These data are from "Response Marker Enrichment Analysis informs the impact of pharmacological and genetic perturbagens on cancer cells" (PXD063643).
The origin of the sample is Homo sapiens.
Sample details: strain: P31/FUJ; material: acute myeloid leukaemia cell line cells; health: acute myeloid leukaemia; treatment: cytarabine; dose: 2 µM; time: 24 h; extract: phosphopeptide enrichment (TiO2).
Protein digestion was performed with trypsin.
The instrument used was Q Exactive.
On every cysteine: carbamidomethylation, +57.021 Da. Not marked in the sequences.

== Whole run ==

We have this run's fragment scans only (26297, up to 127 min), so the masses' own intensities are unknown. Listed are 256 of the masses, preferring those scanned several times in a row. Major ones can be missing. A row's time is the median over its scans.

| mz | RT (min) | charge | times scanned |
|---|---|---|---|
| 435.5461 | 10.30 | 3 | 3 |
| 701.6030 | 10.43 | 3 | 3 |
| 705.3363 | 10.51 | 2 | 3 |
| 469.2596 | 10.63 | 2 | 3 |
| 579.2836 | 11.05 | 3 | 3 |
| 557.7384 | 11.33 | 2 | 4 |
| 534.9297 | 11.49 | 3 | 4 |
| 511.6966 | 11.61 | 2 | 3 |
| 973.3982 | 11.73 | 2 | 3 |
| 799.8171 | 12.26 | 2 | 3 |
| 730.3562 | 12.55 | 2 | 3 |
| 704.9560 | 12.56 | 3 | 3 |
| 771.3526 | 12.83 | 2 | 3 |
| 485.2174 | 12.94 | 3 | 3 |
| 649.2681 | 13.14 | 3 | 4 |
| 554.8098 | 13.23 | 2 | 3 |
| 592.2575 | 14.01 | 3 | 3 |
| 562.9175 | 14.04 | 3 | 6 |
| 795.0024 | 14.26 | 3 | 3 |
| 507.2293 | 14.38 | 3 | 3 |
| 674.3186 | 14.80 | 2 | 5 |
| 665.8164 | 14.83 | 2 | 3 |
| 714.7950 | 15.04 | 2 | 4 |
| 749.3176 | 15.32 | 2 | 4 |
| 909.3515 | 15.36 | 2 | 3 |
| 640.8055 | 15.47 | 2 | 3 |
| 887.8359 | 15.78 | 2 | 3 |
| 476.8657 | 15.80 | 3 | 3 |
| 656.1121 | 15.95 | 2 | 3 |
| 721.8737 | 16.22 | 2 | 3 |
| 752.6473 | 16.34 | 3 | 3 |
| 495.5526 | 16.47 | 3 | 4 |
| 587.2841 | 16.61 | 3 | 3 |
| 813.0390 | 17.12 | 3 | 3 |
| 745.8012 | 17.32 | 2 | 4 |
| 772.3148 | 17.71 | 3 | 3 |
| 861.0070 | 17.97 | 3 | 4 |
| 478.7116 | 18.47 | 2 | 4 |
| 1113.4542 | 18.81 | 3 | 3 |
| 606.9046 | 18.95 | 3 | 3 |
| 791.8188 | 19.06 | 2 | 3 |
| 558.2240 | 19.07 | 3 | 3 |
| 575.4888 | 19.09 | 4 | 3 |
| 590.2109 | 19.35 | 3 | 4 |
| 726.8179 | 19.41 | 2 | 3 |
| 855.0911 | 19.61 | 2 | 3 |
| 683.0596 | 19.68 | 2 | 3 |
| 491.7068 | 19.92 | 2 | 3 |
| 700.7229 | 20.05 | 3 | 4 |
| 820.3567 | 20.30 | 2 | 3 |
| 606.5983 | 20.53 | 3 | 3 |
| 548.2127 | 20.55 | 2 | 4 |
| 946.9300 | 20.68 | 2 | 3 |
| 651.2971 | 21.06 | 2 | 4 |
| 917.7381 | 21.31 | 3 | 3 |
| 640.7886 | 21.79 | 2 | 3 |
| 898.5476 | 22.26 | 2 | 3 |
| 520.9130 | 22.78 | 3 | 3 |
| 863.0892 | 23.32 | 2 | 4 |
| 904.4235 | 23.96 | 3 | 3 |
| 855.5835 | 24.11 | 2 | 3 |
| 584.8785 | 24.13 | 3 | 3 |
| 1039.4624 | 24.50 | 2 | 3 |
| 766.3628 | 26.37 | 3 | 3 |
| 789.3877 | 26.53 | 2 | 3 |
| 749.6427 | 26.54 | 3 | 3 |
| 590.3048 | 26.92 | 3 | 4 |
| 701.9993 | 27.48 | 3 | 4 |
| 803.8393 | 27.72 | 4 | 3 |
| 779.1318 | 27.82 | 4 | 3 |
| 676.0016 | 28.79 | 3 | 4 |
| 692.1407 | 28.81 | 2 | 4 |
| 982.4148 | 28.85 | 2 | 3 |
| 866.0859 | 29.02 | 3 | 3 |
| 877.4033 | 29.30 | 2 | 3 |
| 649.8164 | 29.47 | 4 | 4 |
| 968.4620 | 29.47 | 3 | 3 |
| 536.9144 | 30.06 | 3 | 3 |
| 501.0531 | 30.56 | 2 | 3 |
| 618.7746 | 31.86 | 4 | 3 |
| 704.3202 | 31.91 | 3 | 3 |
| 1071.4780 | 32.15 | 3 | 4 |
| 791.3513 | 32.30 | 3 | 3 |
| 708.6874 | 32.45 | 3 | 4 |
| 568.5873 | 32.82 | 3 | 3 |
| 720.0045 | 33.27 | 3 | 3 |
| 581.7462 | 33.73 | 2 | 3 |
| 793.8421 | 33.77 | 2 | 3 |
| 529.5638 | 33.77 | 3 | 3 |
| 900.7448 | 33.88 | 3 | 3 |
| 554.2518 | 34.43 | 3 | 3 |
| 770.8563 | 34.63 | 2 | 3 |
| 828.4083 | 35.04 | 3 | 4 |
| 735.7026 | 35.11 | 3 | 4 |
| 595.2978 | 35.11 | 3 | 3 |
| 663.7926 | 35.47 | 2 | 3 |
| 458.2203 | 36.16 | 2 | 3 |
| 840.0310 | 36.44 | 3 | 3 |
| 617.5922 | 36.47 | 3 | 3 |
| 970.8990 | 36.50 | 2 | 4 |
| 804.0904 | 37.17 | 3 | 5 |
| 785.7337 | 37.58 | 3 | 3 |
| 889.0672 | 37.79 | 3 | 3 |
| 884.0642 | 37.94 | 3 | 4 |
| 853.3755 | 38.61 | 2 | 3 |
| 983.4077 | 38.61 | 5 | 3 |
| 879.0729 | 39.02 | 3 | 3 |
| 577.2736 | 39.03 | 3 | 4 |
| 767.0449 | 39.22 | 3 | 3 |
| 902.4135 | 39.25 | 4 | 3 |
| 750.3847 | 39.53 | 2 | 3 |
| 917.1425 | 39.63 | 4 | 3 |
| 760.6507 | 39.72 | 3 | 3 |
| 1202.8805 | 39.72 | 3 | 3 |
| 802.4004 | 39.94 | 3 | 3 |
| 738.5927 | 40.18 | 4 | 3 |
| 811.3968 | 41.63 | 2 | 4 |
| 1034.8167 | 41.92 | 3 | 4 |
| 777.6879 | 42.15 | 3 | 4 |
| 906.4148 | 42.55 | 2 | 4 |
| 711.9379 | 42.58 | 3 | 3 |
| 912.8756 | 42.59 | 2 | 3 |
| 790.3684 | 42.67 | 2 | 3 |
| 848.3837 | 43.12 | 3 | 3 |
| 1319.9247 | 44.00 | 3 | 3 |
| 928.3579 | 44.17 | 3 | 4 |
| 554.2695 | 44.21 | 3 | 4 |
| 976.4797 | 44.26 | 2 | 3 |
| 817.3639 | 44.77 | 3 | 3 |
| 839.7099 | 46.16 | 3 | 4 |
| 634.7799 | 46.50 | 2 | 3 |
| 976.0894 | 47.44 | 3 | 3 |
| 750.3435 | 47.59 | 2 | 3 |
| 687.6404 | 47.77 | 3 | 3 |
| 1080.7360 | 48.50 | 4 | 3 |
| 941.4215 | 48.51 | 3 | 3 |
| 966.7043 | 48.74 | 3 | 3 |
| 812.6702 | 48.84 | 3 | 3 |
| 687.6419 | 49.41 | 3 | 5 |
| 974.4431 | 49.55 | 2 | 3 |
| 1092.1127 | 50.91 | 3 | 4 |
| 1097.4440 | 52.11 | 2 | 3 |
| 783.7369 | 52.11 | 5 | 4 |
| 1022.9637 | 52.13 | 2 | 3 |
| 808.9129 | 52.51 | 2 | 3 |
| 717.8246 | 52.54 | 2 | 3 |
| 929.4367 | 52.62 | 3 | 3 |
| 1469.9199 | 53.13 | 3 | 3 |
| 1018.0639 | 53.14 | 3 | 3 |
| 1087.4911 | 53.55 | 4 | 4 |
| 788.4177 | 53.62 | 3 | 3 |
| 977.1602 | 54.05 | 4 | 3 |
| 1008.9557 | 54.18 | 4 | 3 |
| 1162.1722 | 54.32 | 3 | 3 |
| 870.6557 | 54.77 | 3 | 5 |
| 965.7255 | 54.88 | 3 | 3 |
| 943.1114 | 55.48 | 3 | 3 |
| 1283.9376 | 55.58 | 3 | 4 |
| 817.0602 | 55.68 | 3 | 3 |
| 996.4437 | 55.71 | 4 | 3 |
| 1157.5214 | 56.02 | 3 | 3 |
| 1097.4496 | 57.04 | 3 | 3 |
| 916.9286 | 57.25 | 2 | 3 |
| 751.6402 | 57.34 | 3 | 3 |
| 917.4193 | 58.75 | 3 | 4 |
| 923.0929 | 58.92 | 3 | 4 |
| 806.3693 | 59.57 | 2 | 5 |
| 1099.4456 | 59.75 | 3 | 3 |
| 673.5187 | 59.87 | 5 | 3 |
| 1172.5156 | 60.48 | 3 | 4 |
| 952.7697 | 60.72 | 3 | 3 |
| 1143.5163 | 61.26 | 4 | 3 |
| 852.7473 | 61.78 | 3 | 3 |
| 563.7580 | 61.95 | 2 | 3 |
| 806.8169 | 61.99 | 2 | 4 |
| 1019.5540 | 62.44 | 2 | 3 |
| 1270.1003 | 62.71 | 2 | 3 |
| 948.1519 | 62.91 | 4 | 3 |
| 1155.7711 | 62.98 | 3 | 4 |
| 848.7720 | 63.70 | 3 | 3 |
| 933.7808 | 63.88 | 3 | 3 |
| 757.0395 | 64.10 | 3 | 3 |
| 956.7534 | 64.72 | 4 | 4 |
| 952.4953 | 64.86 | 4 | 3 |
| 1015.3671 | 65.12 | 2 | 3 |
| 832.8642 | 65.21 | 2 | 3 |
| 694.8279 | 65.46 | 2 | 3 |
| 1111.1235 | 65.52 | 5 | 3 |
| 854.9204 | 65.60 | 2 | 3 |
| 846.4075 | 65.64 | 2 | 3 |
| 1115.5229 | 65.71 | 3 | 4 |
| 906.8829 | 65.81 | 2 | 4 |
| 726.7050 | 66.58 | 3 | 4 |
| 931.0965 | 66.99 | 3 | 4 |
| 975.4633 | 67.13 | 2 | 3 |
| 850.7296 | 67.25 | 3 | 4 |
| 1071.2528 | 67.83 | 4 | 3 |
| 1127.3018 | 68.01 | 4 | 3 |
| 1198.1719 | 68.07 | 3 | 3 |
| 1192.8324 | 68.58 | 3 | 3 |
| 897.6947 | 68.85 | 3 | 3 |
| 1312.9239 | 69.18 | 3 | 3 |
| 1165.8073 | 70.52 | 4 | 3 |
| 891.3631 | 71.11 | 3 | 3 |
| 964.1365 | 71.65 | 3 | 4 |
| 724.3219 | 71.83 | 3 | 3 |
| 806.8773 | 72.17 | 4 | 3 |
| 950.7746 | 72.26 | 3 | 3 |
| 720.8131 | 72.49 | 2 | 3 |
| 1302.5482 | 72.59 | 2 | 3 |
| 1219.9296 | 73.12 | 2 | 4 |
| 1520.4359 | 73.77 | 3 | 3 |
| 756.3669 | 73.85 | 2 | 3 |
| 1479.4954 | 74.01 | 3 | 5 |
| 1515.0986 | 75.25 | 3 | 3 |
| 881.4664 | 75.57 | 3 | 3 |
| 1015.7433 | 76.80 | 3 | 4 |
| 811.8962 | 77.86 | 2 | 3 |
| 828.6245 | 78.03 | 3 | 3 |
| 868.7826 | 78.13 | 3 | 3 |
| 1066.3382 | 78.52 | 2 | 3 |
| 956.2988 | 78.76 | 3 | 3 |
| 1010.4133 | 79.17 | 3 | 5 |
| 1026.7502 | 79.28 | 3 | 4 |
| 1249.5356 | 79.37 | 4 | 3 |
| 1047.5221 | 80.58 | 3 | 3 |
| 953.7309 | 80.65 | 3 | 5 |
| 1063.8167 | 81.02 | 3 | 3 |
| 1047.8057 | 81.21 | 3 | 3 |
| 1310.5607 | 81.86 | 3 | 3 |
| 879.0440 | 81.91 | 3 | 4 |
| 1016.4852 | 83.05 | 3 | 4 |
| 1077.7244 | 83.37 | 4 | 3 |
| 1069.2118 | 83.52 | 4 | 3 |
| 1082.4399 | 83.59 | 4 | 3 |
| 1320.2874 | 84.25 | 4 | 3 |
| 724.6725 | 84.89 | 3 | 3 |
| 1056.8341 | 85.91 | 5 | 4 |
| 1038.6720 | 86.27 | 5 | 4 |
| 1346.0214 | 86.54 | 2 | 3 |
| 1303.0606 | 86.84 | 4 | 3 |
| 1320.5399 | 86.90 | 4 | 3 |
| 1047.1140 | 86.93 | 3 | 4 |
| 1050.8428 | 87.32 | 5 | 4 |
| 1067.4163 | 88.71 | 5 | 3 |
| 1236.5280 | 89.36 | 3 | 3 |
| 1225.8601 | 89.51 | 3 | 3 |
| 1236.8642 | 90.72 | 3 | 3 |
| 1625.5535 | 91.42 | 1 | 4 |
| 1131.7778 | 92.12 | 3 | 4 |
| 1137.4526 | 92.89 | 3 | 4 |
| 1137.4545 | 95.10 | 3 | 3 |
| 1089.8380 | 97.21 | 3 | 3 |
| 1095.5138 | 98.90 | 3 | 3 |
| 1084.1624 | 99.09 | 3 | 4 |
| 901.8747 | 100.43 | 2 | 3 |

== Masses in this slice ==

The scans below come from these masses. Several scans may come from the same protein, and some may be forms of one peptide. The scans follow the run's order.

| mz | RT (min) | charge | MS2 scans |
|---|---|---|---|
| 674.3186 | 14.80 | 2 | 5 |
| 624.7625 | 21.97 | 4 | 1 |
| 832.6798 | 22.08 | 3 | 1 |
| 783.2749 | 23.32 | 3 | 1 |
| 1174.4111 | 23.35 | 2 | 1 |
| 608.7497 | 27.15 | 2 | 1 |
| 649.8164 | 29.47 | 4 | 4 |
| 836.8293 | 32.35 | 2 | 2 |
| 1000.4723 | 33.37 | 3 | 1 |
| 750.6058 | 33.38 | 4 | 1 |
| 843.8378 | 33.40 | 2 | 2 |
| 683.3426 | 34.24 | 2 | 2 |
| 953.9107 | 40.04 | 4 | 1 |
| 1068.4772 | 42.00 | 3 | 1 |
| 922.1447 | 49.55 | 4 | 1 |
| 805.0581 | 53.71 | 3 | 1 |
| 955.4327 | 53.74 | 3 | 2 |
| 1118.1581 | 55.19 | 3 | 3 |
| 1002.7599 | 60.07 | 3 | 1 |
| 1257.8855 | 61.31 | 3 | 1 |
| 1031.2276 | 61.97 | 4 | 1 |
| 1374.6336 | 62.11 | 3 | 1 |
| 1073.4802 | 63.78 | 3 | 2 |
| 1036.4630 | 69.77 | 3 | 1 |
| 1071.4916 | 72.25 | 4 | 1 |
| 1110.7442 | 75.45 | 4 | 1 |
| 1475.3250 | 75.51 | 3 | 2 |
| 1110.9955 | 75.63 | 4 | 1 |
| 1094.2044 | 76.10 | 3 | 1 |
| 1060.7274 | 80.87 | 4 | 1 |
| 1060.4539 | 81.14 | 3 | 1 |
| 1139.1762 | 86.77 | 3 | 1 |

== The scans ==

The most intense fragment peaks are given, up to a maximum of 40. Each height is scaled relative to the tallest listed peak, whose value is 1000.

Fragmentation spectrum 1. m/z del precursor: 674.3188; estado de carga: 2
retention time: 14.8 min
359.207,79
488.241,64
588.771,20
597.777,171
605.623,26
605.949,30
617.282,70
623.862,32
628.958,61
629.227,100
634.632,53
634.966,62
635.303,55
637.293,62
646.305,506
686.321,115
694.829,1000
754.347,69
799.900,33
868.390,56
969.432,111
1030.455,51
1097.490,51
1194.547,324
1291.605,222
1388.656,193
Sequence: no peptide assigned

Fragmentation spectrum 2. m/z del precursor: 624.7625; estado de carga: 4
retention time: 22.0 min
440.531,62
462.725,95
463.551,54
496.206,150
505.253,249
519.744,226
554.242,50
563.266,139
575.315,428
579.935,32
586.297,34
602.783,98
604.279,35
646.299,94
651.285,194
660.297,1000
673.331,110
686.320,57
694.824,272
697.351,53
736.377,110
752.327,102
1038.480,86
Sequence: AQS[+79.9663]VSLEGSAPSPS[+79.9663]PMHSHHHR (unlikely) or AQS[+79.9663]VSLEGSAPS[+79.9663]PSPMHSHHHR (unlikely) or AQSVS[+79.9663]LEGSAPSPS[+79.9663]PMHSHHHR (unlikely) or AQSVS[+79.9663]LEGSAPS[+79.9663]PSPMHSHHHR (unlikely)
From: RAS guanyl-releasing protein 2 (RASGRP2, Q7LDG7), if the peptide is right
Marked peaks under the best match: 586.297 -> y4; 673.331 -> y5; 1038.480 -> y8; 519.744 -> y8(2+); 496.206 -> y12(3+); 602.783 -> y10-H3PO4(2+); 646.299 -> y11-H3PO4(2+); 694.824 -> y12-H3PO4(2+); 697.351 -> b7-H3PO4

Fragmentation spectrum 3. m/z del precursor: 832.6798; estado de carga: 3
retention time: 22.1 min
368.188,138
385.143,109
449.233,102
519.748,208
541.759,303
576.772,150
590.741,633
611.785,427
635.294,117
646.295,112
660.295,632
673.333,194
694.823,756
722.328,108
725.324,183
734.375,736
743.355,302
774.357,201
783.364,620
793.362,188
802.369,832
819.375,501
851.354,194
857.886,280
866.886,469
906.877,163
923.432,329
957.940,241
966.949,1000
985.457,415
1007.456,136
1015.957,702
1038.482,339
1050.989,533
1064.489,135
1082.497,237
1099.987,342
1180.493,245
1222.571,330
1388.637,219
Sequence: AQS[+79.9663]VSLEGSAPS[+79.9663]PSPMHSHHHR (probable) or AQSVS[+79.9663]LEGSAPS[+79.9663]PSPMHSHHHR (unlikely)
From: RAS guanyl-releasing protein 2 (RASGRP2, Q7LDG7)
Marked peaks under the best match: 449.233 -> y3; 673.333 -> y5; 1038.482 -> y8; 519.748 -> y8(2+); 1222.571 -> y10; 611.785 -> y10(2+); 851.354 -> y15(2+); 793.362 -> y6-NH3; 923.432 -> y7-H2O; 646.295 -> y11-H3PO4(2+); 1388.637 -> y12-H3PO4; 694.823 -> y12-H3PO4(2+); 802.369 -> y15-H3PO4(2+); 866.886 -> y16-H3PO4(2+); 966.949 -> y18-H3PO4(2+); 1099.987 -> y20-H3PO4(2+); 368.188 -> b4-H3PO4; 906.877 -> b18-H3PO4(2+)

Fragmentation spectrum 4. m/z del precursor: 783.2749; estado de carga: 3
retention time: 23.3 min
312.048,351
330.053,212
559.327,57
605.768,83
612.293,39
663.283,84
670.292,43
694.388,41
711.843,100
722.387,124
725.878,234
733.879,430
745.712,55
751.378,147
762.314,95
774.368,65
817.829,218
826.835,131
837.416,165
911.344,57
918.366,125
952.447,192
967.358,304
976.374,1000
Sequence: S[+79.9663]LDSDES[+79.9663]EDEEDDYQQKR (possible) or SLDS[+79.9663]DES[+79.9663]EDEEDDYQQKR (possible)
From: 28 kDa heat- and acid-stable phosphoprotein (PDAP1, Q13442)
Marked peaks under the best match: 559.327 -> y4; 722.387 -> y5; 837.416 -> y6; 952.447 -> y7; 605.768 -> y9(2+); 663.283 -> y10(2+); 762.314 -> y12-H3PO4(2+); 826.835 -> y13-H3PO4(2+)

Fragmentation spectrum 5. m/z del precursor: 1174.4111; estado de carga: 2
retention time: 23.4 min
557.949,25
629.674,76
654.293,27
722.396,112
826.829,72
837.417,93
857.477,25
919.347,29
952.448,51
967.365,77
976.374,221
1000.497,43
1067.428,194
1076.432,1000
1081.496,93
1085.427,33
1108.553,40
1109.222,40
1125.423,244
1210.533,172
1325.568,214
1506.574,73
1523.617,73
Sequence: SLDS[+79.9663]DES[+79.9663]EDEEDDYQQKR (possible) or S[+79.9663]LDSDES[+79.9663]EDEEDDYQQKR (possible) or S[+79.9663]LDS[+79.9663]DESEDEEDDYQQKR (unlikely)
From: 28 kDa heat- and acid-stable phosphoprotein (PDAP1, Q13442)
Marked peaks under the best match: 722.396 -> y5; 837.417 -> y6; 952.448 -> y7; 1081.496 -> y8; 1210.533 -> y9; 1325.568 -> y10; 1523.617 -> y12-H3PO4; 826.829 -> y13-H3PO4(2+); 1125.423 -> p-H3PO4(2+)

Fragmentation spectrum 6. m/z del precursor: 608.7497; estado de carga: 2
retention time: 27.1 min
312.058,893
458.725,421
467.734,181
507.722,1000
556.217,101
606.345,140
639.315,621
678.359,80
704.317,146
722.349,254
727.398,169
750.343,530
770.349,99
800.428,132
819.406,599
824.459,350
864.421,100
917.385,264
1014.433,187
Sequence: DSPPT[+79.9663]PTMYK (probable)
From: Palmitoyltransferase ZDHHC5 (ZDHHC5, Q9C0B5)
Marked peaks: 639.315 -> y5; 917.385 -> y7; 1014.433 -> y8; 507.722 -> y8(2+); 722.349 -> y6-H3PO4; 819.406 -> y7-H3PO4; 458.725 -> y8-H3PO4(2+)

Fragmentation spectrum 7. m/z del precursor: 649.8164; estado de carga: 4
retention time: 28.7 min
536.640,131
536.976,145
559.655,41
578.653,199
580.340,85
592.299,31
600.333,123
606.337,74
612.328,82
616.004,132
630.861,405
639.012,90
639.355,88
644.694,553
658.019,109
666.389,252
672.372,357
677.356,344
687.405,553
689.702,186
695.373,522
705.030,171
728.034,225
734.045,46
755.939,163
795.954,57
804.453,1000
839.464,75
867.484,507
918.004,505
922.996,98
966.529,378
Sequence: GQLST[+79.9663]PTGS[+79.9663]PHLTTVHRPLPPSR (possible) or GQLS[+79.9663]TPTGS[+79.9663]PHLTTVHRPLPPSR (unlikely)
From: Phosphatase and actin regulator 3 (PHACTR3, Q96KR7)
Marked peaks under the best match: 666.389 -> y6; 580.340 -> y10(2+); 630.861 -> y11(2+); 687.405 -> y12(2+); 755.939 -> y13(2+); 804.453 -> y14(2+); 536.640 -> y14(3+); 592.299 -> y15(3+); 677.356 -> y18(3+); 795.954 -> y14-NH3(2+); 867.484 -> y16-H3PO4(2+); 918.004 -> y17-H3PO4(2+); 966.529 -> y18-H3PO4(2+); 536.976 -> y14(3+) 13C

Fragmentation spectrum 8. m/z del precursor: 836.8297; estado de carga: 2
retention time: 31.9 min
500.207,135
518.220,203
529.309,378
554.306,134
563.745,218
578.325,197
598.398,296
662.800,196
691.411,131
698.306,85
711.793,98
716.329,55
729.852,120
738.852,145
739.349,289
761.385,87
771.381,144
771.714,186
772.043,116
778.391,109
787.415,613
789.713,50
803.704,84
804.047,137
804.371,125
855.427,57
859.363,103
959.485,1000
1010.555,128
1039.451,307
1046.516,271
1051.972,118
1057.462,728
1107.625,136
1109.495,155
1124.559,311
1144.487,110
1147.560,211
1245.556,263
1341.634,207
Sequence: YS[+79.9663]PTSPTYS[+79.9663]PTSPK (possible) or YS[+79.9663]PTSPTYSPTS[+79.9663]PK (unlikely) or YS[+79.9663]PTSPTYSPT[+79.9663]SPK (unlikely)
From: DNA-directed RNA polymerase II subunit RPB1 (POLR2A, P24928), if the peptide is right
Marked peaks under the best match: 859.363 -> y7; 1057.462 -> y9; 1144.487 -> y10; 1245.556 -> y11; 761.385 -> y7-H3PO4; 959.485 -> y9-H3PO4; 1039.451 -> y9-H2O; 1046.516 -> y10-H3PO4; 563.745 -> y10-H2O(2+); 1147.560 -> y11-H3PO4; 662.800 -> y12-H2O(2+); 518.220 -> b5-H3PO4; 716.329 -> b7-H3PO4

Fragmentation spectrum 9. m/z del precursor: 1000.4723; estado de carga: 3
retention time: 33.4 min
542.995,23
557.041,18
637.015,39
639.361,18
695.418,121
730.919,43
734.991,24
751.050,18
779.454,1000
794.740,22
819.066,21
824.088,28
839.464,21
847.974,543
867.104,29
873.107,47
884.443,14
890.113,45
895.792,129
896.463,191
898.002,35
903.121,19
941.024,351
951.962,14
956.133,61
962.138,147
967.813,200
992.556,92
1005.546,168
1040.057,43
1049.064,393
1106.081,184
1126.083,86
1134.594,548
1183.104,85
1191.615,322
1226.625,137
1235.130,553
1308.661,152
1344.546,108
Sequence: S[+79.9663]ESFSNGNSESVHPALQRPAEPQVPVR (likely) or SES[+79.9663]FSNGNSESVHPALQRPAEPQVPVR (unlikely)
From: Mitogen-activated protein kinase kinase kinase kinase 4 (MAP4K4, O95819)
Marked peaks under the best match: 695.418 -> y6; 992.556 -> y9; 730.919 -> y13(2+); 847.974 -> y15(2+); 941.024 -> y17(2+); 1005.546 -> y18(2+); 1049.064 -> y19(2+); 1106.081 -> y20(2+); 1134.594 -> y21(2+); 1191.615 -> y22(2+); 1235.130 -> y23(2+); 1308.661 -> y24(2+); 839.464 -> y15-NH3(2+); 1040.057 -> y19-H2O(2+); 1126.083 -> y21-NH3(2+); 1183.104 -> y22-NH3(2+); 1226.625 -> y23-NH3(2+); 1344.546 -> b13-H3PO4; 967.813 -> p-H3PO4(3+)

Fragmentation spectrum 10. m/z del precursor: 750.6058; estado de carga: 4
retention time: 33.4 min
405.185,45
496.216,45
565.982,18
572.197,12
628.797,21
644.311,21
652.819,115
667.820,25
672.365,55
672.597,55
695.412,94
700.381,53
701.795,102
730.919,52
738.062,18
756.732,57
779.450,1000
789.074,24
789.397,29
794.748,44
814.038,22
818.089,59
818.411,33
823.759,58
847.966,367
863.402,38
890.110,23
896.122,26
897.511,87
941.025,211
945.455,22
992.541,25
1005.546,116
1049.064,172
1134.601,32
Sequence: S[+79.9663]ESFSNGNSESVHPALQRPAEPQVPVR (possible) or SES[+79.9663]FSNGNSESVHPALQRPAEPQVPVR (unlikely) or SESFS[+79.9663]NGNSESVHPALQRPAEPQVPVR (unlikely)
From: Mitogen-activated protein kinase kinase kinase kinase 4 (MAP4K4, O95819)
Marked peaks under the best match: 695.412 -> y6; 992.541 -> y9; 730.919 -> y13(2+); 779.450 -> y14(2+); 847.966 -> y15(2+); 897.511 -> y16(2+); 941.025 -> y17(2+); 1005.546 -> y18(2+); 1049.064 -> y19(2+); 1134.601 -> y21(2+); 756.732 -> y21(3+); 794.748 -> y22(3+); 823.759 -> y23(3+)

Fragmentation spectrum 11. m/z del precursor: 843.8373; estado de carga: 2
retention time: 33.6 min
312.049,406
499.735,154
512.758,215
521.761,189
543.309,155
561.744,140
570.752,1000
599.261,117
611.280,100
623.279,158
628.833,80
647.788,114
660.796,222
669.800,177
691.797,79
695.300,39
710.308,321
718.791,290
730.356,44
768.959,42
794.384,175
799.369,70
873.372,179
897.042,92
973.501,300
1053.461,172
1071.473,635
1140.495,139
Sequence: YSPTS[+79.9663]PTYSPTT[+79.9663]PK (possible) or YSPTS[+79.9663]PTYS[+79.9663]PTTPK (unlikely) or YSPTS[+79.9663]PTYSPT[+79.9663]TPK (unlikely)
From: DNA-directed RNA polymerase II subunit RPB1 (POLR2A, P24928)
Marked peaks under the best match: 623.279 -> y5; 710.308 -> y6; 873.372 -> y7; 1071.473 -> y9; 718.791 -> y12(2+); 973.501 -> y9-H3PO4; 1053.461 -> y9-H2O; 1140.495 -> y10-H3PO4; 570.752 -> y10-H3PO4(2+); 669.800 -> y12-H3PO4(2+)

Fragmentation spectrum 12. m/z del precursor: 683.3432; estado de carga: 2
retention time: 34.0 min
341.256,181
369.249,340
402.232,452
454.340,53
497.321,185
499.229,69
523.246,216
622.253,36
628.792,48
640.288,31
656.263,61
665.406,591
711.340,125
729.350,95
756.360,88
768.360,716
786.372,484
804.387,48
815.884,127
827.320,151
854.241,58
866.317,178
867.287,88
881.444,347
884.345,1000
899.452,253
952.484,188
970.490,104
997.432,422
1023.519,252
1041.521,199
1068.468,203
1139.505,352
Sequence: LLAALGGNSS[+79.9663]PSAK (likely) or LLAALGGNS[+79.9663]SPSAK (unlikely)
From: Large ribosomal subunit protein P2 (RPLP2, P05387)
Marked peaks under the best match: 402.232 -> y4; 656.263 -> y6; 827.320 -> y8; 884.345 -> y9; 997.432 -> y10; 1068.468 -> y11; 1139.505 -> y12; 369.249 -> b4; 729.350 -> y8-H3PO4; 786.372 -> y9-H3PO4; 899.452 -> y10-H3PO4; 970.490 -> y11-H3PO4; 1041.521 -> y12-H3PO4; 341.256 -> a4

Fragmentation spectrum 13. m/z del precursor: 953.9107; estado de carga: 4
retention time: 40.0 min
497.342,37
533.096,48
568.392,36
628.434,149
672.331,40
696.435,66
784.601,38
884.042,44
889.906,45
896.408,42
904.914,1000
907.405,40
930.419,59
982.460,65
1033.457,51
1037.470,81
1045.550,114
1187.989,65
Sequence: KAALLAQY[+79.9663]ADVTDEEDEADEKDDSGATTM[+15.9949]NIGSDK (unlikely) or KAALLAQYADVTDEEDEADEKDDS[+79.9663]GATTM[+15.9949]NIGSDK (unlikely) or KAALLAQYADVTDEEDEADEKDDSGATTM[+15.9949]NIGS[+79.9663]DK (unlikely) or KAALLAQYADVT[+79.9663]DEEDEADEKDDSGATTM[+15.9949]NIGSDK (unlikely)
From: Coiled-coil domain-containing protein 43 (CCDC43, Q96MW1), if the peptide is right
Marked peaks under the best match: 982.460 -> y9; 497.342 -> b5; 568.392 -> b6; 696.435 -> b7; 907.405 -> b16(2+)

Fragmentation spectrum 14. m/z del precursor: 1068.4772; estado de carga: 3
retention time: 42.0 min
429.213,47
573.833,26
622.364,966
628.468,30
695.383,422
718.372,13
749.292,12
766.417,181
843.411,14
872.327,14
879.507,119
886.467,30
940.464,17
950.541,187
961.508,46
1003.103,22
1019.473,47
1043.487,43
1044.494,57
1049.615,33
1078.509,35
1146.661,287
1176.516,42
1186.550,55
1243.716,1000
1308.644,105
Sequence: AEPAS[+79.9663]PDS[+79.9663]PKGSSETETEPPVALAPGPAPTR (unlikely) or AEPAS[+79.9663]PDSPKGSS[+79.9663]ETETEPPVALAPGPAPTR (unlikely) or AEPAS[+79.9663]PDSPKGS[+79.9663]SETETEPPVALAPGPAPTR (unlikely) or AEPASPDS[+79.9663]PKGSS[+79.9663]ETETEPPVALAPGPAPTR (unlikely)
From: Steroid hormone receptor ERR1 (ESRRA, P11474), if the peptide is right
Marked peaks under the best match: 695.383 -> y7; 766.417 -> y8; 879.507 -> y9; 950.541 -> y10; 1049.615 -> y11; 1146.661 -> y12; 573.833 -> y12(2+); 1243.716 -> y13; 622.364 -> y13(2+)

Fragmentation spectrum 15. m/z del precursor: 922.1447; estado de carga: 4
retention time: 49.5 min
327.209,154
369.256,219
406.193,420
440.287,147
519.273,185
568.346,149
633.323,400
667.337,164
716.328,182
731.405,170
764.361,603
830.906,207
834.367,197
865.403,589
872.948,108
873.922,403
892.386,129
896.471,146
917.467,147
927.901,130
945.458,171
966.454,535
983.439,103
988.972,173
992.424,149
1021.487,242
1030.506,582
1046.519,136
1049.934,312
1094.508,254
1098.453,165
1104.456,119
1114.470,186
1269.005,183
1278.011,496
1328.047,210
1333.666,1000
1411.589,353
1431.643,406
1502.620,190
Sequence: AALLAQYADVTDEEDEADEKDDSGAT[+79.9663]TM[+15.9949]NIGSDK picked at isotope +1 (unlikely) or AALLAQYADVTDEEDEADEKDDSGATT[+79.9663]M[+15.9949]NIGSDK picked at isotope +1 (unlikely) or AALLAQYADVTDEEDEADEKDDS[+79.9663]GATTM[+15.9949]NIGSDK picked at isotope +1 (unlikely)
From: Coiled-coil domain-containing protein 43 (CCDC43, Q96MW1), if the peptide is right
Marked peaks under the best match: 406.193 -> y4; 519.273 -> y5; 633.323 -> y6; 369.256 -> b4; 440.287 -> b5; 568.346 -> b6; 731.405 -> b7; 917.467 -> b9

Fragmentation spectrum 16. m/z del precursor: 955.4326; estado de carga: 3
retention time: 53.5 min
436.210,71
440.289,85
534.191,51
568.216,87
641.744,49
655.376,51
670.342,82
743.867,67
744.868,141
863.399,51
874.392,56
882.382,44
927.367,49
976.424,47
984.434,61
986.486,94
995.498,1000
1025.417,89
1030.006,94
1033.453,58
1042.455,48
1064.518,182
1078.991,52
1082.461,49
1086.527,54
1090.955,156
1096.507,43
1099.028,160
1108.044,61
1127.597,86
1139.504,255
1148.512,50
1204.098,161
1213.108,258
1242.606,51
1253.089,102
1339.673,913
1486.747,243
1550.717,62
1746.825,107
Sequence: GS[+79.9663]VPLSSS[+79.9663]PPATHFPDETEITNPVPK (possible) or GSVPLS[+79.9663]SS[+79.9663]PPATHFPDETEITNPVPK (unlikely) or GSVPLSS[+79.9663]S[+79.9663]PPATHFPDETEITNPVPK (unlikely)
From: DNA topoisomerase 2-alpha (TOP2A, P11388)
Marked peaks under the best match: 440.289 -> y4; 655.376 -> y6; 1127.597 -> y10; 1242.606 -> y11; 1339.673 -> y12; 670.342 -> y12(2+); 1486.747 -> y13; 743.867 -> y13(2+); 995.498 -> y18(2+); 1078.991 -> y19(2+); 986.486 -> y18-H2O(2+); 1030.006 -> y19-H3PO4(2+); 1042.455 -> b11-H3PO4

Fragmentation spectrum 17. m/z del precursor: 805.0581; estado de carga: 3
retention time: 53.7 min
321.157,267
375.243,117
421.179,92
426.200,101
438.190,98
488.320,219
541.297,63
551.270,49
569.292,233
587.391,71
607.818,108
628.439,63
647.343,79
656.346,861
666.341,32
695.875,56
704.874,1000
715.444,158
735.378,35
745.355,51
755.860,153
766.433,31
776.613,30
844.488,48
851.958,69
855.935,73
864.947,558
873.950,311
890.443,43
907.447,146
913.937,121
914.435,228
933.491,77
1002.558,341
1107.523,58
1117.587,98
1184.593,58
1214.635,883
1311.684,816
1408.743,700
Sequence: GESLSLPGPS[+79.9663]PPPDGTEQVIISR (likely) or GESLS[+79.9663]LPGPSPPPDGTEQVIISR (unlikely) or GES[+79.9663]LSLPGPSPPPDGTEQVIISR (unlikely)
From: Protein Niban 1 (NIBAN1, Q9BZQ8)
Marked peaks under the best match: 488.320 -> y4; 587.391 -> y5; 715.444 -> y6; 844.488 -> y7; 1002.558 -> y9; 1117.587 -> y10; 1214.635 -> y11; 607.818 -> y11(2+); 1311.684 -> y12; 656.346 -> y12(2+); 1408.743 -> y13; 704.874 -> y13(2+); 913.937 -> y17(2+); 647.343 -> y12-H2O(2+); 695.875 -> y13-H2O(2+); 864.947 -> y17-H3PO4(2+); 569.292 -> b6-H2O; 666.341 -> b7-H2O; 907.447 -> b10-H3PO4; 914.435 -> y17(2+) 13C

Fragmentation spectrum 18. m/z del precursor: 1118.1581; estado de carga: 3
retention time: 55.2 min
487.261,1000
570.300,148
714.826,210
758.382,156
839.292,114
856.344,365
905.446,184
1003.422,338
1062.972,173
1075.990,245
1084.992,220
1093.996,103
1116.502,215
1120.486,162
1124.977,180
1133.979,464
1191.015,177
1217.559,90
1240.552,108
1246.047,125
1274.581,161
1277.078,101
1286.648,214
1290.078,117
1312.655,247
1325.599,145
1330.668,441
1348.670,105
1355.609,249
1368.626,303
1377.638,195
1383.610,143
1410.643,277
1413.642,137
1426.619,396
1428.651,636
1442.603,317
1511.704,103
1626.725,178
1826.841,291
Sequence: T[+79.9663]VAISDAAQLPHDYCTTPGGTLFSTT[+79.9663]PGGTR (possible) or TVAIS[+79.9663]DAAQLPHDYCTTPGGTLFSTT[+79.9663]PGGTR (unlikely) or TVAISDAAQLPHDYCTT[+79.9663]PGGTLFSTT[+79.9663]PGGTR (unlikely)
From: Eukaryotic translation initiation factor 4E-binding protein 2 (EIF4EBP2, Q13542), if the peptide is right
Marked peaks under the best match: 487.261 -> y5; 856.344 -> y8; 1003.422 -> y9; 1116.502 -> y10; 1217.559 -> y11; 1274.581 -> y12; 1428.651 -> y14; 714.826 -> y14(2+); 570.300 -> y6-H3PO4; 758.382 -> y8-H3PO4; 905.446 -> y9-H3PO4; 1330.668 -> y14-H3PO4; 1410.643 -> y14-H2O; 1511.704 -> y15-H2O; 1826.841 -> b17-H3PO4; 1240.552 -> b23-NH3(2+)

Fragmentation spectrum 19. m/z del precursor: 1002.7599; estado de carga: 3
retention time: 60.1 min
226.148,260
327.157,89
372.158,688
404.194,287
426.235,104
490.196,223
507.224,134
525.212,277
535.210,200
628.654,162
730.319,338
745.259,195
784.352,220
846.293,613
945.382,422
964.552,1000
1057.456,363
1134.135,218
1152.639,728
Sequence: DANAYPQTVNEDICVEELVTSSS[+79.9663]PCK (possible) or DANAYPQTVNEDICVEELVTSS[+79.9663]SPCK (unlikely) or DANAYPQTVNEDICVEELVTS[+79.9663]SSPCK (unlikely)
From: Breast cancer type 2 susceptibility protein (BRCA2, P51587), if the peptide is right
Marked peaks under the best match: 404.194 -> y3; 745.259 -> y6; 846.293 -> y7; 945.382 -> y8; 372.158 -> b4; 535.210 -> b5; 1057.456 -> b10-NH3; 426.235 -> internal-PQTV

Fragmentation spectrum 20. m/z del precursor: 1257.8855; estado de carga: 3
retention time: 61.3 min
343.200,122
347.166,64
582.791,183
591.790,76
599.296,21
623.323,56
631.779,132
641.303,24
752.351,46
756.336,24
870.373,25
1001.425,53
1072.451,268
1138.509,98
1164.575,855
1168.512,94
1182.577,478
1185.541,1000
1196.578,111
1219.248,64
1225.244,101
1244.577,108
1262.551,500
Sequence: HNLFEDNMALPSES[+79.9663]VSSLTDLKPPTGSNQAS[+79.9663]PAR picked at isotope +1 (unlikely) or HNLFEDNMALPS[+79.9663]ESVSSLTDLKPPTGSNQAS[+79.9663]PAR picked at isotope +1 (unlikely) or HNLFEDNMALPSESVS[+79.9663]SLTDLKPPTGSNQAS[+79.9663]PAR picked at isotope +1 (unlikely) or HNLFEDNMALPSESVSS[+79.9663]LTDLKPPTGSNQAS[+79.9663]PAR picked at isotope +1 (unlikely)
From: Protein Niban 1 (NIBAN1, Q9BZQ8), if the peptide is right
Marked peaks under the best match: 1262.551 -> y12; 631.779 -> y12(2+); 641.303 -> b5; 756.336 -> b6; 870.373 -> b7; 1072.451 -> b9; 1185.541 -> b10; 1164.575 -> y12-H3PO4; 582.791 -> y12-H3PO4(2+); 1244.577 -> y24-H3PO4(2+); 1168.512 -> b10-NH3

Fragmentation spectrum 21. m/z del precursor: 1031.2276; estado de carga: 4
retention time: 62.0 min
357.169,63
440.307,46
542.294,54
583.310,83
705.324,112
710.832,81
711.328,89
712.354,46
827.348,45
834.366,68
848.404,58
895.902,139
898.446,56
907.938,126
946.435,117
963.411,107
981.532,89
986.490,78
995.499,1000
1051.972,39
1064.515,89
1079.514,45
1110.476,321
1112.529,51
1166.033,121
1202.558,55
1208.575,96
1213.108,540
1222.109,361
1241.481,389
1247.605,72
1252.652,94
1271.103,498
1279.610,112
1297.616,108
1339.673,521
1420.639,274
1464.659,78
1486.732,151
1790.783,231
Sequence: SVVS[+79.9663]DLEADDVKGSVPLSSS[+79.9663]PPATHFPDETEITNPVPK (unlikely) or S[+79.9663]VVSDLEADDVKGSVPLSSS[+79.9663]PPATHFPDETEITNPVPK (unlikely) or SVVSDLEADDVKGS[+79.9663]VPLSSS[+79.9663]PPATHFPDETEITNPVPK (unlikely) or SVVS[+79.9663]DLEADDVKGSVPLS[+79.9663]SSPPATHFPDETEITNPVPK (unlikely)
From: DNA topoisomerase 2-alpha (TOP2A, P11388), if the peptide is right
Marked peaks under the best match: 1339.673 -> y12; 1486.732 -> y13; 898.446 -> y16(2+); 995.499 -> y18(2+); 1166.033 -> y21(2+); 1271.103 -> y23(2+); 981.532 -> y9-NH3; 986.490 -> y18-H2O(2+); 1222.109 -> y23-H3PO4(2+); 583.310 -> b6-H3PO4; 712.354 -> b7-H3PO4; 1297.616 -> b13-H3PO4

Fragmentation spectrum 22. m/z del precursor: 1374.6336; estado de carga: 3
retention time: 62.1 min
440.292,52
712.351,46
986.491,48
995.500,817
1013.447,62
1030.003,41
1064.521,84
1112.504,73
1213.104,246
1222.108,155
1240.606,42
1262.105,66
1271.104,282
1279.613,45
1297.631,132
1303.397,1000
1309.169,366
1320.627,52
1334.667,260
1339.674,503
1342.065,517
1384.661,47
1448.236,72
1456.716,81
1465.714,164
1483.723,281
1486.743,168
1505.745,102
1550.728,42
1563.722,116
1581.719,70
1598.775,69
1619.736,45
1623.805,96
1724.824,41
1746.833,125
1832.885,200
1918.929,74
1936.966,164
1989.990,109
Sequence: S[+79.9663]VVSDLEADDVKGSVPLSSS[+79.9663]PPATHFPDETEITNPVPK (possible) or SVVS[+79.9663]DLEADDVKGSVPLSSS[+79.9663]PPATHFPDETEITNPVPK (unlikely) or S[+79.9663]VVSDLEADDVKGSVPLS[+79.9663]SSPPATHFPDETEITNPVPK (unlikely)
From: DNA topoisomerase 2-alpha (TOP2A, P11388), if the peptide is right
Marked peaks under the best match: 440.292 -> y4; 1339.674 -> y12; 1486.743 -> y13; 1623.805 -> y14; 1724.824 -> y15; 1989.990 -> y18; 995.500 -> y18(2+); 1271.104 -> y23(2+); 1320.627 -> y24(2+); 1456.716 -> y27(2+); 1581.719 -> b15; 986.491 -> y18-H2O(2+); 1030.003 -> y19-H3PO4(2+); 1222.108 -> y23-H3PO4(2+); 1262.105 -> y23-H2O(2+); 712.351 -> b7-H3PO4; 1013.447 -> b10-H3PO4; 1112.504 -> b11-H3PO4; 1240.606 -> b12-H3PO4; 1297.631 -> b13-H3PO4; 1384.661 -> b14-H3PO4; 1483.723 -> b15-H3PO4; 1563.722 -> b15-H2O

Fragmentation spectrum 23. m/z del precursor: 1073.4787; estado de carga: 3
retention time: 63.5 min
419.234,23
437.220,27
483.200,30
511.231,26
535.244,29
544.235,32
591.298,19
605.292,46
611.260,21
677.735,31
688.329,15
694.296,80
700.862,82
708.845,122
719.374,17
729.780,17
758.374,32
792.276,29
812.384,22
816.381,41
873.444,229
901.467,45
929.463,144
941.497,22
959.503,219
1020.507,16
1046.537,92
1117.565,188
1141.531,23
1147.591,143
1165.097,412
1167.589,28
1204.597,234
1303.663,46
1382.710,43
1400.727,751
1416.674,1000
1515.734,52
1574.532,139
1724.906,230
Sequence: NS[+79.9663]PMAQT[+79.9663]PPCHLPNIPGVTSPGTLIEDSK (probable)
From: Eukaryotic translation initiation factor 4E-binding protein 2 (EIF4EBP2, Q13542)
Marked peaks: 591.298 -> y5; 959.503 -> y9; 1046.537 -> y10; 1147.591 -> y11; 1303.663 -> y13; 1400.727 -> y14; 700.862 -> y14(2+); 1724.906 -> y17; 1165.097 -> y22(2+); 941.497 -> y9-H2O; 1382.710 -> y14-H2O; 483.200 -> b5-H3PO4; 611.260 -> b6-H3PO4; 792.276 -> b7-H3PO4

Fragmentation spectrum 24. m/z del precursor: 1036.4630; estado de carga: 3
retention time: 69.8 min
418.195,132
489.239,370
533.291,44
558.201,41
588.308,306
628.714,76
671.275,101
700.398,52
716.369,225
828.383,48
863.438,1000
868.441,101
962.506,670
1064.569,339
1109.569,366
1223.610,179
Sequence: ITVNPDS[+79.9663]EELFSDNENNFVFQVANER (unlikely) or ITVNPDSEELFS[+79.9663]DNENNFVFQVANER (unlikely) or IT[+79.9663]VNPDSEELFSDNENNFVFQVANER (unlikely)
From: Breast cancer type 2 susceptibility protein (BRCA2, P51587)
Marked peaks under the best match: 489.239 -> y4; 588.308 -> y5; 716.369 -> y6; 863.438 -> y7; 962.506 -> y8; 1109.569 -> y9; 1223.610 -> y10

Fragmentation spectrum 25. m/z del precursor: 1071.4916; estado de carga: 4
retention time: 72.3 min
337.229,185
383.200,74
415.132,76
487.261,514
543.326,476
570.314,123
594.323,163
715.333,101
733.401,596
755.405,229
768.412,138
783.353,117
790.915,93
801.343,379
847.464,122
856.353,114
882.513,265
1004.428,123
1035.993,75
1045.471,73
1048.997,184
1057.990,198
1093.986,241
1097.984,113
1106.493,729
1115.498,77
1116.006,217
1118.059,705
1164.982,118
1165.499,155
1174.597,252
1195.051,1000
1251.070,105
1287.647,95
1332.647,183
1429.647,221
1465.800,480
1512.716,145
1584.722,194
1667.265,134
Sequence: LWTLSANDMEDDSMDLIDS[+79.9663]DELLDPEDLKKPDPASLR (possible)
From: Anamorsin (CIAPIN1, Q6FI81), if the peptide is right
Marked peaks: 543.326 -> y5; 755.405 -> y7; 1465.800 -> y13; 733.401 -> y13(2+); 790.915 -> y14(2+); 847.464 -> y15(2+); 1118.059 -> y20-H3PO4(2+); 1174.597 -> y21-H3PO4(2+); 1512.716 -> y27-H3PO4(2+); 768.412 -> b7-H2O

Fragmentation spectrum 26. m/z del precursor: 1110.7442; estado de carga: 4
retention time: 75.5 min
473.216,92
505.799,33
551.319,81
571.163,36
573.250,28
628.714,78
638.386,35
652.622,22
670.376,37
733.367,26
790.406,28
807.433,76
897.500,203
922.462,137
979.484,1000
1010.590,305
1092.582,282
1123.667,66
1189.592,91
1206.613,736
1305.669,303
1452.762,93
Sequence: TASIKPEVALLDTQDM[+15.9949]ENMS[+79.9663]DDDGWEFVNLGDQQSFGIK (possible) or TASIKPEVALLDTQDMENM[+15.9949]S[+79.9663]DDDGWEFVNLGDQQSFGIK (possible) or TASIKPEVALLDT[+79.9663]QDM[+15.9949]ENMSDDDGWEFVNLGDQQSFGIK (unlikely)
From: Importin-5 (IPO5, O00410)
Marked peaks under the best match: 551.319 -> y5; 807.433 -> y7; 922.462 -> y8; 979.484 -> y9; 1092.582 -> y10; 1206.613 -> y11; 1305.669 -> y12; 1452.762 -> y13; 897.500 -> b9; 1010.590 -> b10; 505.799 -> b10(2+); 1123.667 -> b11; 670.376 -> b13(2+); 790.406 -> y7-NH3; 1189.592 -> y11-NH3

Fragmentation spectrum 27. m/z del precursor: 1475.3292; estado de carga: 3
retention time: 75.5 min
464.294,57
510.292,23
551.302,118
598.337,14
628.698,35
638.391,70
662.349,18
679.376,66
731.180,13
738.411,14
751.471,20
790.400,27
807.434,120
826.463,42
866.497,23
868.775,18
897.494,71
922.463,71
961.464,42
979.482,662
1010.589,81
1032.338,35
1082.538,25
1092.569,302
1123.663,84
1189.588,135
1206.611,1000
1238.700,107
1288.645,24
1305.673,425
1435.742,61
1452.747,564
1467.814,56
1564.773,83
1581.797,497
Sequence: TASIKPEVALLDTQDMENMS[+79.9663]DDDGWEFVNLGDQQSFGIK (likely) or TASIKPEVALLDT[+79.9663]QDMENMSDDDGWEFVNLGDQQSFGIK (unlikely)
From: Importin-5 (IPO5, O00410)
Marked peaks under the best match: 464.294 -> y4; 679.376 -> y6; 807.434 -> y7; 922.463 -> y8; 979.482 -> y9; 1092.569 -> y10; 1206.611 -> y11; 1305.673 -> y12; 1452.747 -> y13; 1581.797 -> y14; 826.463 -> b8; 897.494 -> b9; 1010.589 -> b10; 1123.663 -> b11; 1238.700 -> b12; 1467.814 -> b14; 662.349 -> y6-NH3; 790.400 -> y7-NH3; 961.464 -> y9-H2O; 1189.588 -> y11-NH3; 1288.645 -> y12-NH3; 1435.742 -> y13-NH3; 1564.773 -> y14-NH3; 510.292 -> internal-PEVAL

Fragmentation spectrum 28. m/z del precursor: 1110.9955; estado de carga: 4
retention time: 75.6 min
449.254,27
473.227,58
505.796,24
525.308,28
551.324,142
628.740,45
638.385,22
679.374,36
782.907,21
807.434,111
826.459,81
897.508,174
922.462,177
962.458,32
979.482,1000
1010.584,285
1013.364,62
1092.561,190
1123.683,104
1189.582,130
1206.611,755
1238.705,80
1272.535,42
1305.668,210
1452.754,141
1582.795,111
Sequence: TASIKPEVALLDT[+79.9663]QDMENM[+15.9949]SDDDGWEFVNLGDQQSFGIK picked at isotope +1 (unlikely) or TASIKPEVALLDT[+79.9663]QDM[+15.9949]ENMSDDDGWEFVNLGDQQSFGIK picked at isotope +1 (unlikely) or TASIKPEVALLDTQDM[+15.9949]ENMS[+79.9663]DDDGWEFVNLGDQQSFGIK picked at isotope +1 (unlikely)
From: Importin-5 (IPO5, O00410)
Marked peaks under the best match: 551.324 -> y5; 679.374 -> y6; 807.434 -> y7; 922.462 -> y8; 979.482 -> y9; 1092.561 -> y10; 1206.611 -> y11; 1305.668 -> y12; 1452.754 -> y13; 826.459 -> b8; 897.508 -> b9; 449.254 -> b9(2+); 1010.584 -> b10; 505.796 -> b10(2+); 1123.683 -> b11; 1238.705 -> b12; 962.458 -> y9-NH3; 1189.582 -> y11-NH3; 782.907 -> b15-H3PO4(2+)

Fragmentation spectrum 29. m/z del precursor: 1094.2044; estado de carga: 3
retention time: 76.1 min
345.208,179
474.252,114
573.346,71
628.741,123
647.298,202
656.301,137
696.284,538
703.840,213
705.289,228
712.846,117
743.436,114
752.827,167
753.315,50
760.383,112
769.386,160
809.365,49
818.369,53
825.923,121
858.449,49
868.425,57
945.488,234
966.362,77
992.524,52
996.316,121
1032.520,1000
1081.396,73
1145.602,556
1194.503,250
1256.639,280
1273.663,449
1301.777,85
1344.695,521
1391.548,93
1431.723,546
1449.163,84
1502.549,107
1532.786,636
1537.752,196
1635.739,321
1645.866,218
Sequence: DRSGS[+79.9663]GPTQDLNTILLTSAQLSSDVAVETPK (possible) or DRS[+79.9663]GSGPTQDLNTILLTSAQLSSDVAVETPK (unlikely) or DRSGSGPT[+79.9663]QDLNTILLTSAQLSSDVAVETPK (unlikely)
From: BMP-2-inducible protein kinase (BMP2K, Q9NSY1)
Marked peaks under the best match: 345.208 -> y3; 474.252 -> y4; 743.436 -> y7; 858.449 -> y8; 945.488 -> y9; 1032.520 -> y10; 1145.602 -> y11; 1273.663 -> y12; 1344.695 -> y13; 1431.723 -> y14; 1532.786 -> y15; 1645.866 -> y16; 966.362 -> b9; 1081.396 -> b10; 705.289 -> b13(2+); 1635.739 -> b15; 818.369 -> b15(2+); 1256.639 -> y12-NH3; 1391.548 -> b13-H2O; 656.301 -> b13-H3PO4(2+); 696.284 -> b13-H2O(2+); 712.846 -> b14-H3PO4(2+); 752.827 -> b14-H2O(2+); 753.315 -> b14-NH3(2+); 1537.752 -> b15-H3PO4; 769.386 -> b15-H3PO4(2+); 809.365 -> b15-H2O(2+); 825.923 -> b16-H3PO4(2+)

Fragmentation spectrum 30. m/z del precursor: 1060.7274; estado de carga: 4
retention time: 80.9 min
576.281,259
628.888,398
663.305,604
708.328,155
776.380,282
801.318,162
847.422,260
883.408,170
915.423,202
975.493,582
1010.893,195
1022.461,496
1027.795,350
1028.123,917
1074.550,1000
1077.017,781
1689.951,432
Sequence: AASEQQADTSGGDS[+79.9663]PKDESKPPFS[+79.9663]YAQLIVQAISSAQDR (unlikely) or AASEQQADTSGGDSPKDESKPPFS[+79.9663]Y[+79.9663]AQLIVQAISSAQDR (unlikely) or AASEQQADTSGGDS[+79.9663]PKDES[+79.9663]KPPFSYAQLIVQAISSAQDR (unlikely) or AASEQQADTS[+79.9663]GGDS[+79.9663]PKDESKPPFSYAQLIVQAISSAQDR (unlikely)
From: Forkhead box protein K1 (FOXK1, P85037), if the peptide is right
Marked peaks under the best match: 576.281 -> y5; 663.305 -> y6; 776.380 -> y7; 847.422 -> y8; 975.493 -> y9; 1074.550 -> y10; 1077.017 -> y19-H2O(2+)

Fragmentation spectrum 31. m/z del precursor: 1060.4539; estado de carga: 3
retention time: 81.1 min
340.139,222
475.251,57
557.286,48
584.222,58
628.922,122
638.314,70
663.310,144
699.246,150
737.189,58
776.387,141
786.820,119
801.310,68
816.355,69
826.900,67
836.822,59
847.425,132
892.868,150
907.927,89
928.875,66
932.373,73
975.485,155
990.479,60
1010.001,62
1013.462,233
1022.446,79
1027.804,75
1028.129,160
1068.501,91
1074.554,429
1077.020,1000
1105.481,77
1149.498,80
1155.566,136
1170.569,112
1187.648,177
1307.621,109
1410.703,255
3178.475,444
Sequence: S[+79.9663]DLEDDET[+79.9663]PQLSAHALAALQEFYAEQK (unlikely) or SDLEDDET[+79.9663]PQLS[+79.9663]AHALAALQEFYAEQK (unlikely) or S[+79.9663]DLEDDETPQLS[+79.9663]AHALAALQEFYAEQK (unlikely)
From: EEF1A lysine methyltransferase 1 (EEF1AKMT1, Q8WVE0), if the peptide is right
Marked peaks under the best match: 475.251 -> y4; 638.314 -> y5; 1155.566 -> y9; 1410.703 -> y12; 737.189 -> b6-H2O; 892.868 -> b16-H3PO4(2+); 1027.804 -> p-H3PO4(3+)

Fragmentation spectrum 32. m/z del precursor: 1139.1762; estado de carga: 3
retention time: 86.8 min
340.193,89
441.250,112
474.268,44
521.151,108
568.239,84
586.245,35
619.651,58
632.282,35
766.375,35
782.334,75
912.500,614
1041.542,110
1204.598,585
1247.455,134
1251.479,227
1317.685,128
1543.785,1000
Sequence: GSDS[+79.9663]PAADVEIEYVTEEPEIYEPNFIFFK (likely) or GS[+79.9663]DSPAADVEIEYVTEEPEIYEPNFIFFK (unlikely)
From: Splicing factor 3B subunit 2 (SF3B2, Q13435)
Marked peaks under the best match: 441.250 -> y3; 912.500 -> y7; 1041.542 -> y8; 1204.598 -> y9; 1317.685 -> y10; 1543.785 -> y12; 1251.479 -> b12; 568.239 -> b7-H3PO4; 782.334 -> b9-H3PO4

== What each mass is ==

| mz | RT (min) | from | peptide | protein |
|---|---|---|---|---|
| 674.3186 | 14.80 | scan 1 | unlabelled | - |
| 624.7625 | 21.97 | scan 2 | AQS[+79.9663]VSLEGSAPSPS[+79.9663]PMHSHHHR (only a guess) | RASGRP2, if the peptide is right |
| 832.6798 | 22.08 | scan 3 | AQS[+79.9663]VSLEGSAPS[+79.9663]PSPMHSHHHR (site uncertain) | RASGRP2 |
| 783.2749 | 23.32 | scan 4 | S[+79.9663]LDSDES[+79.9663]EDEEDDYQQKR (site uncertain) | PDAP1 |
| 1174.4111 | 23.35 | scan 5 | SLDS[+79.9663]DES[+79.9663]EDEEDDYQQKR (site uncertain) | PDAP1 |
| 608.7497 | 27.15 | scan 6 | DSPPT[+79.9663]PTMYK | ZDHHC5 |
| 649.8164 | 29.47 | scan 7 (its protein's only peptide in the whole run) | GQLST[+79.9663]PTGS[+79.9663]PHLTTVHRPLPPSR (site uncertain) | PHACTR3 (rests on one peptide) |
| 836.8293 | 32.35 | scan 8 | YS[+79.9663]PTSPTYS[+79.9663]PTSPK (only a guess) | POLR2A, if the peptide is right |
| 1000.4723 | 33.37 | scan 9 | S[+79.9663]ESFSNGNSESVHPALQRPAEPQVPVR (site uncertain) | MAP4K4 |
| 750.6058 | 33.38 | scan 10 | S[+79.9663]ESFSNGNSESVHPALQRPAEPQVPVR (site uncertain) | MAP4K4 |
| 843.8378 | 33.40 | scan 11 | YSPTS[+79.9663]PTYSPTT[+79.9663]PK (site uncertain) | POLR2A |
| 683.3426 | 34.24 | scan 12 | LLAALGGNSS[+79.9663]PSAK (site uncertain) | RPLP2 |
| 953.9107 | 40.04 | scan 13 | KAALLAQY[+79.9663]ADVTDEEDEADEKDDSGATTM[+15.9949]NIGSDK (only a guess) | CCDC43, if the peptide is right |
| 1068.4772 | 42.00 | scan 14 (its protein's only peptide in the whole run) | AEPAS[+79.9663]PDS[+79.9663]PKGSSETETEPPVALAPGPAPTR (only a guess) | ESRRA, if the peptide is right (rests on one peptide) |
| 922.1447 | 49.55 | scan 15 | AALLAQYADVTDEEDEADEKDDSGAT[+79.9663]TM[+15.9949]NIGSDK picked at isotope +1 (only a guess) | CCDC43, if the peptide is right |
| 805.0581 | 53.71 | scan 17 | GESLSLPGPS[+79.9663]PPPDGTEQVIISR (site uncertain) | NIBAN1 |
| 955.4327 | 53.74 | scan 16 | GS[+79.9663]VPLSSS[+79.9663]PPATHFPDETEITNPVPK (site uncertain) | TOP2A |
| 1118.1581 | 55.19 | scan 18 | T[+79.9663]VAISDAAQLPHDYCTTPGGTLFSTT[+79.9663]PGGTR (only a guess) | EIF4EBP2, if the peptide is right |
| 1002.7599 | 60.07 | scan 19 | DANAYPQTVNEDICVEELVTSSS[+79.9663]PCK (only a guess) | BRCA2, if the peptide is right |
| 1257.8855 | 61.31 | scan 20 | HNLFEDNMALPSES[+79.9663]VSSLTDLKPPTGSNQAS[+79.9663]PAR picked at isotope +1 (only a guess) | NIBAN1, if the peptide is right |
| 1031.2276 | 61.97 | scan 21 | SVVS[+79.9663]DLEADDVKGSVPLSSS[+79.9663]PPATHFPDETEITNPVPK (only a guess) | TOP2A, if the peptide is right |
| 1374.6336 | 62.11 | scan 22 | S[+79.9663]VVSDLEADDVKGSVPLSSS[+79.9663]PPATHFPDETEITNPVPK (only a guess) | TOP2A, if the peptide is right |
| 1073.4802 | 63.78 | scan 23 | NS[+79.9663]PMAQT[+79.9663]PPCHLPNIPGVTSPGTLIEDSK | EIF4EBP2 |
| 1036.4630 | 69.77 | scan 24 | ITVNPDS[+79.9663]EELFSDNENNFVFQVANER (site uncertain) | BRCA2 |
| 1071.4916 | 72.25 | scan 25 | LWTLSANDMEDDSMDLIDS[+79.9663]DELLDPEDLKKPDPASLR (uncertain) | CIAPIN1, if the peptide is right |
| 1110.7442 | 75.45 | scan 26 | TASIKPEVALLDTQDM[+15.9949]ENMS[+79.9663]DDDGWEFVNLGDQQSFGIK (site uncertain) | IPO5 |
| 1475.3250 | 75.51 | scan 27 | TASIKPEVALLDTQDMENMS[+79.9663]DDDGWEFVNLGDQQSFGIK (site uncertain) | IPO5 |
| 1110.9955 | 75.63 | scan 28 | TASIKPEVALLDT[+79.9663]QDMENM[+15.9949]SDDDGWEFVNLGDQQSFGIK picked at isotope +1 (site uncertain) | IPO5 |
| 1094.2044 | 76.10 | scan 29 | DRSGS[+79.9663]GPTQDLNTILLTSAQLSSDVAVETPK (site uncertain) | BMP2K |
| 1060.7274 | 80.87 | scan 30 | AASEQQADTSGGDS[+79.9663]PKDESKPPFS[+79.9663]YAQLIVQAISSAQDR (only a guess) | FOXK1, if the peptide is right |
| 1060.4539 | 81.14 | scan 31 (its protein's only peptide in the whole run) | S[+79.9663]DLEDDET[+79.9663]PQLSAHALAALQEFYAEQK (only a guess) | EEF1AKMT1, if the peptide is right (rests on one peptide) |
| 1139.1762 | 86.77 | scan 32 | GSDS[+79.9663]PAADVEIEYVTEEPEIYEPNFIFFK (site uncertain) | SF3B2 |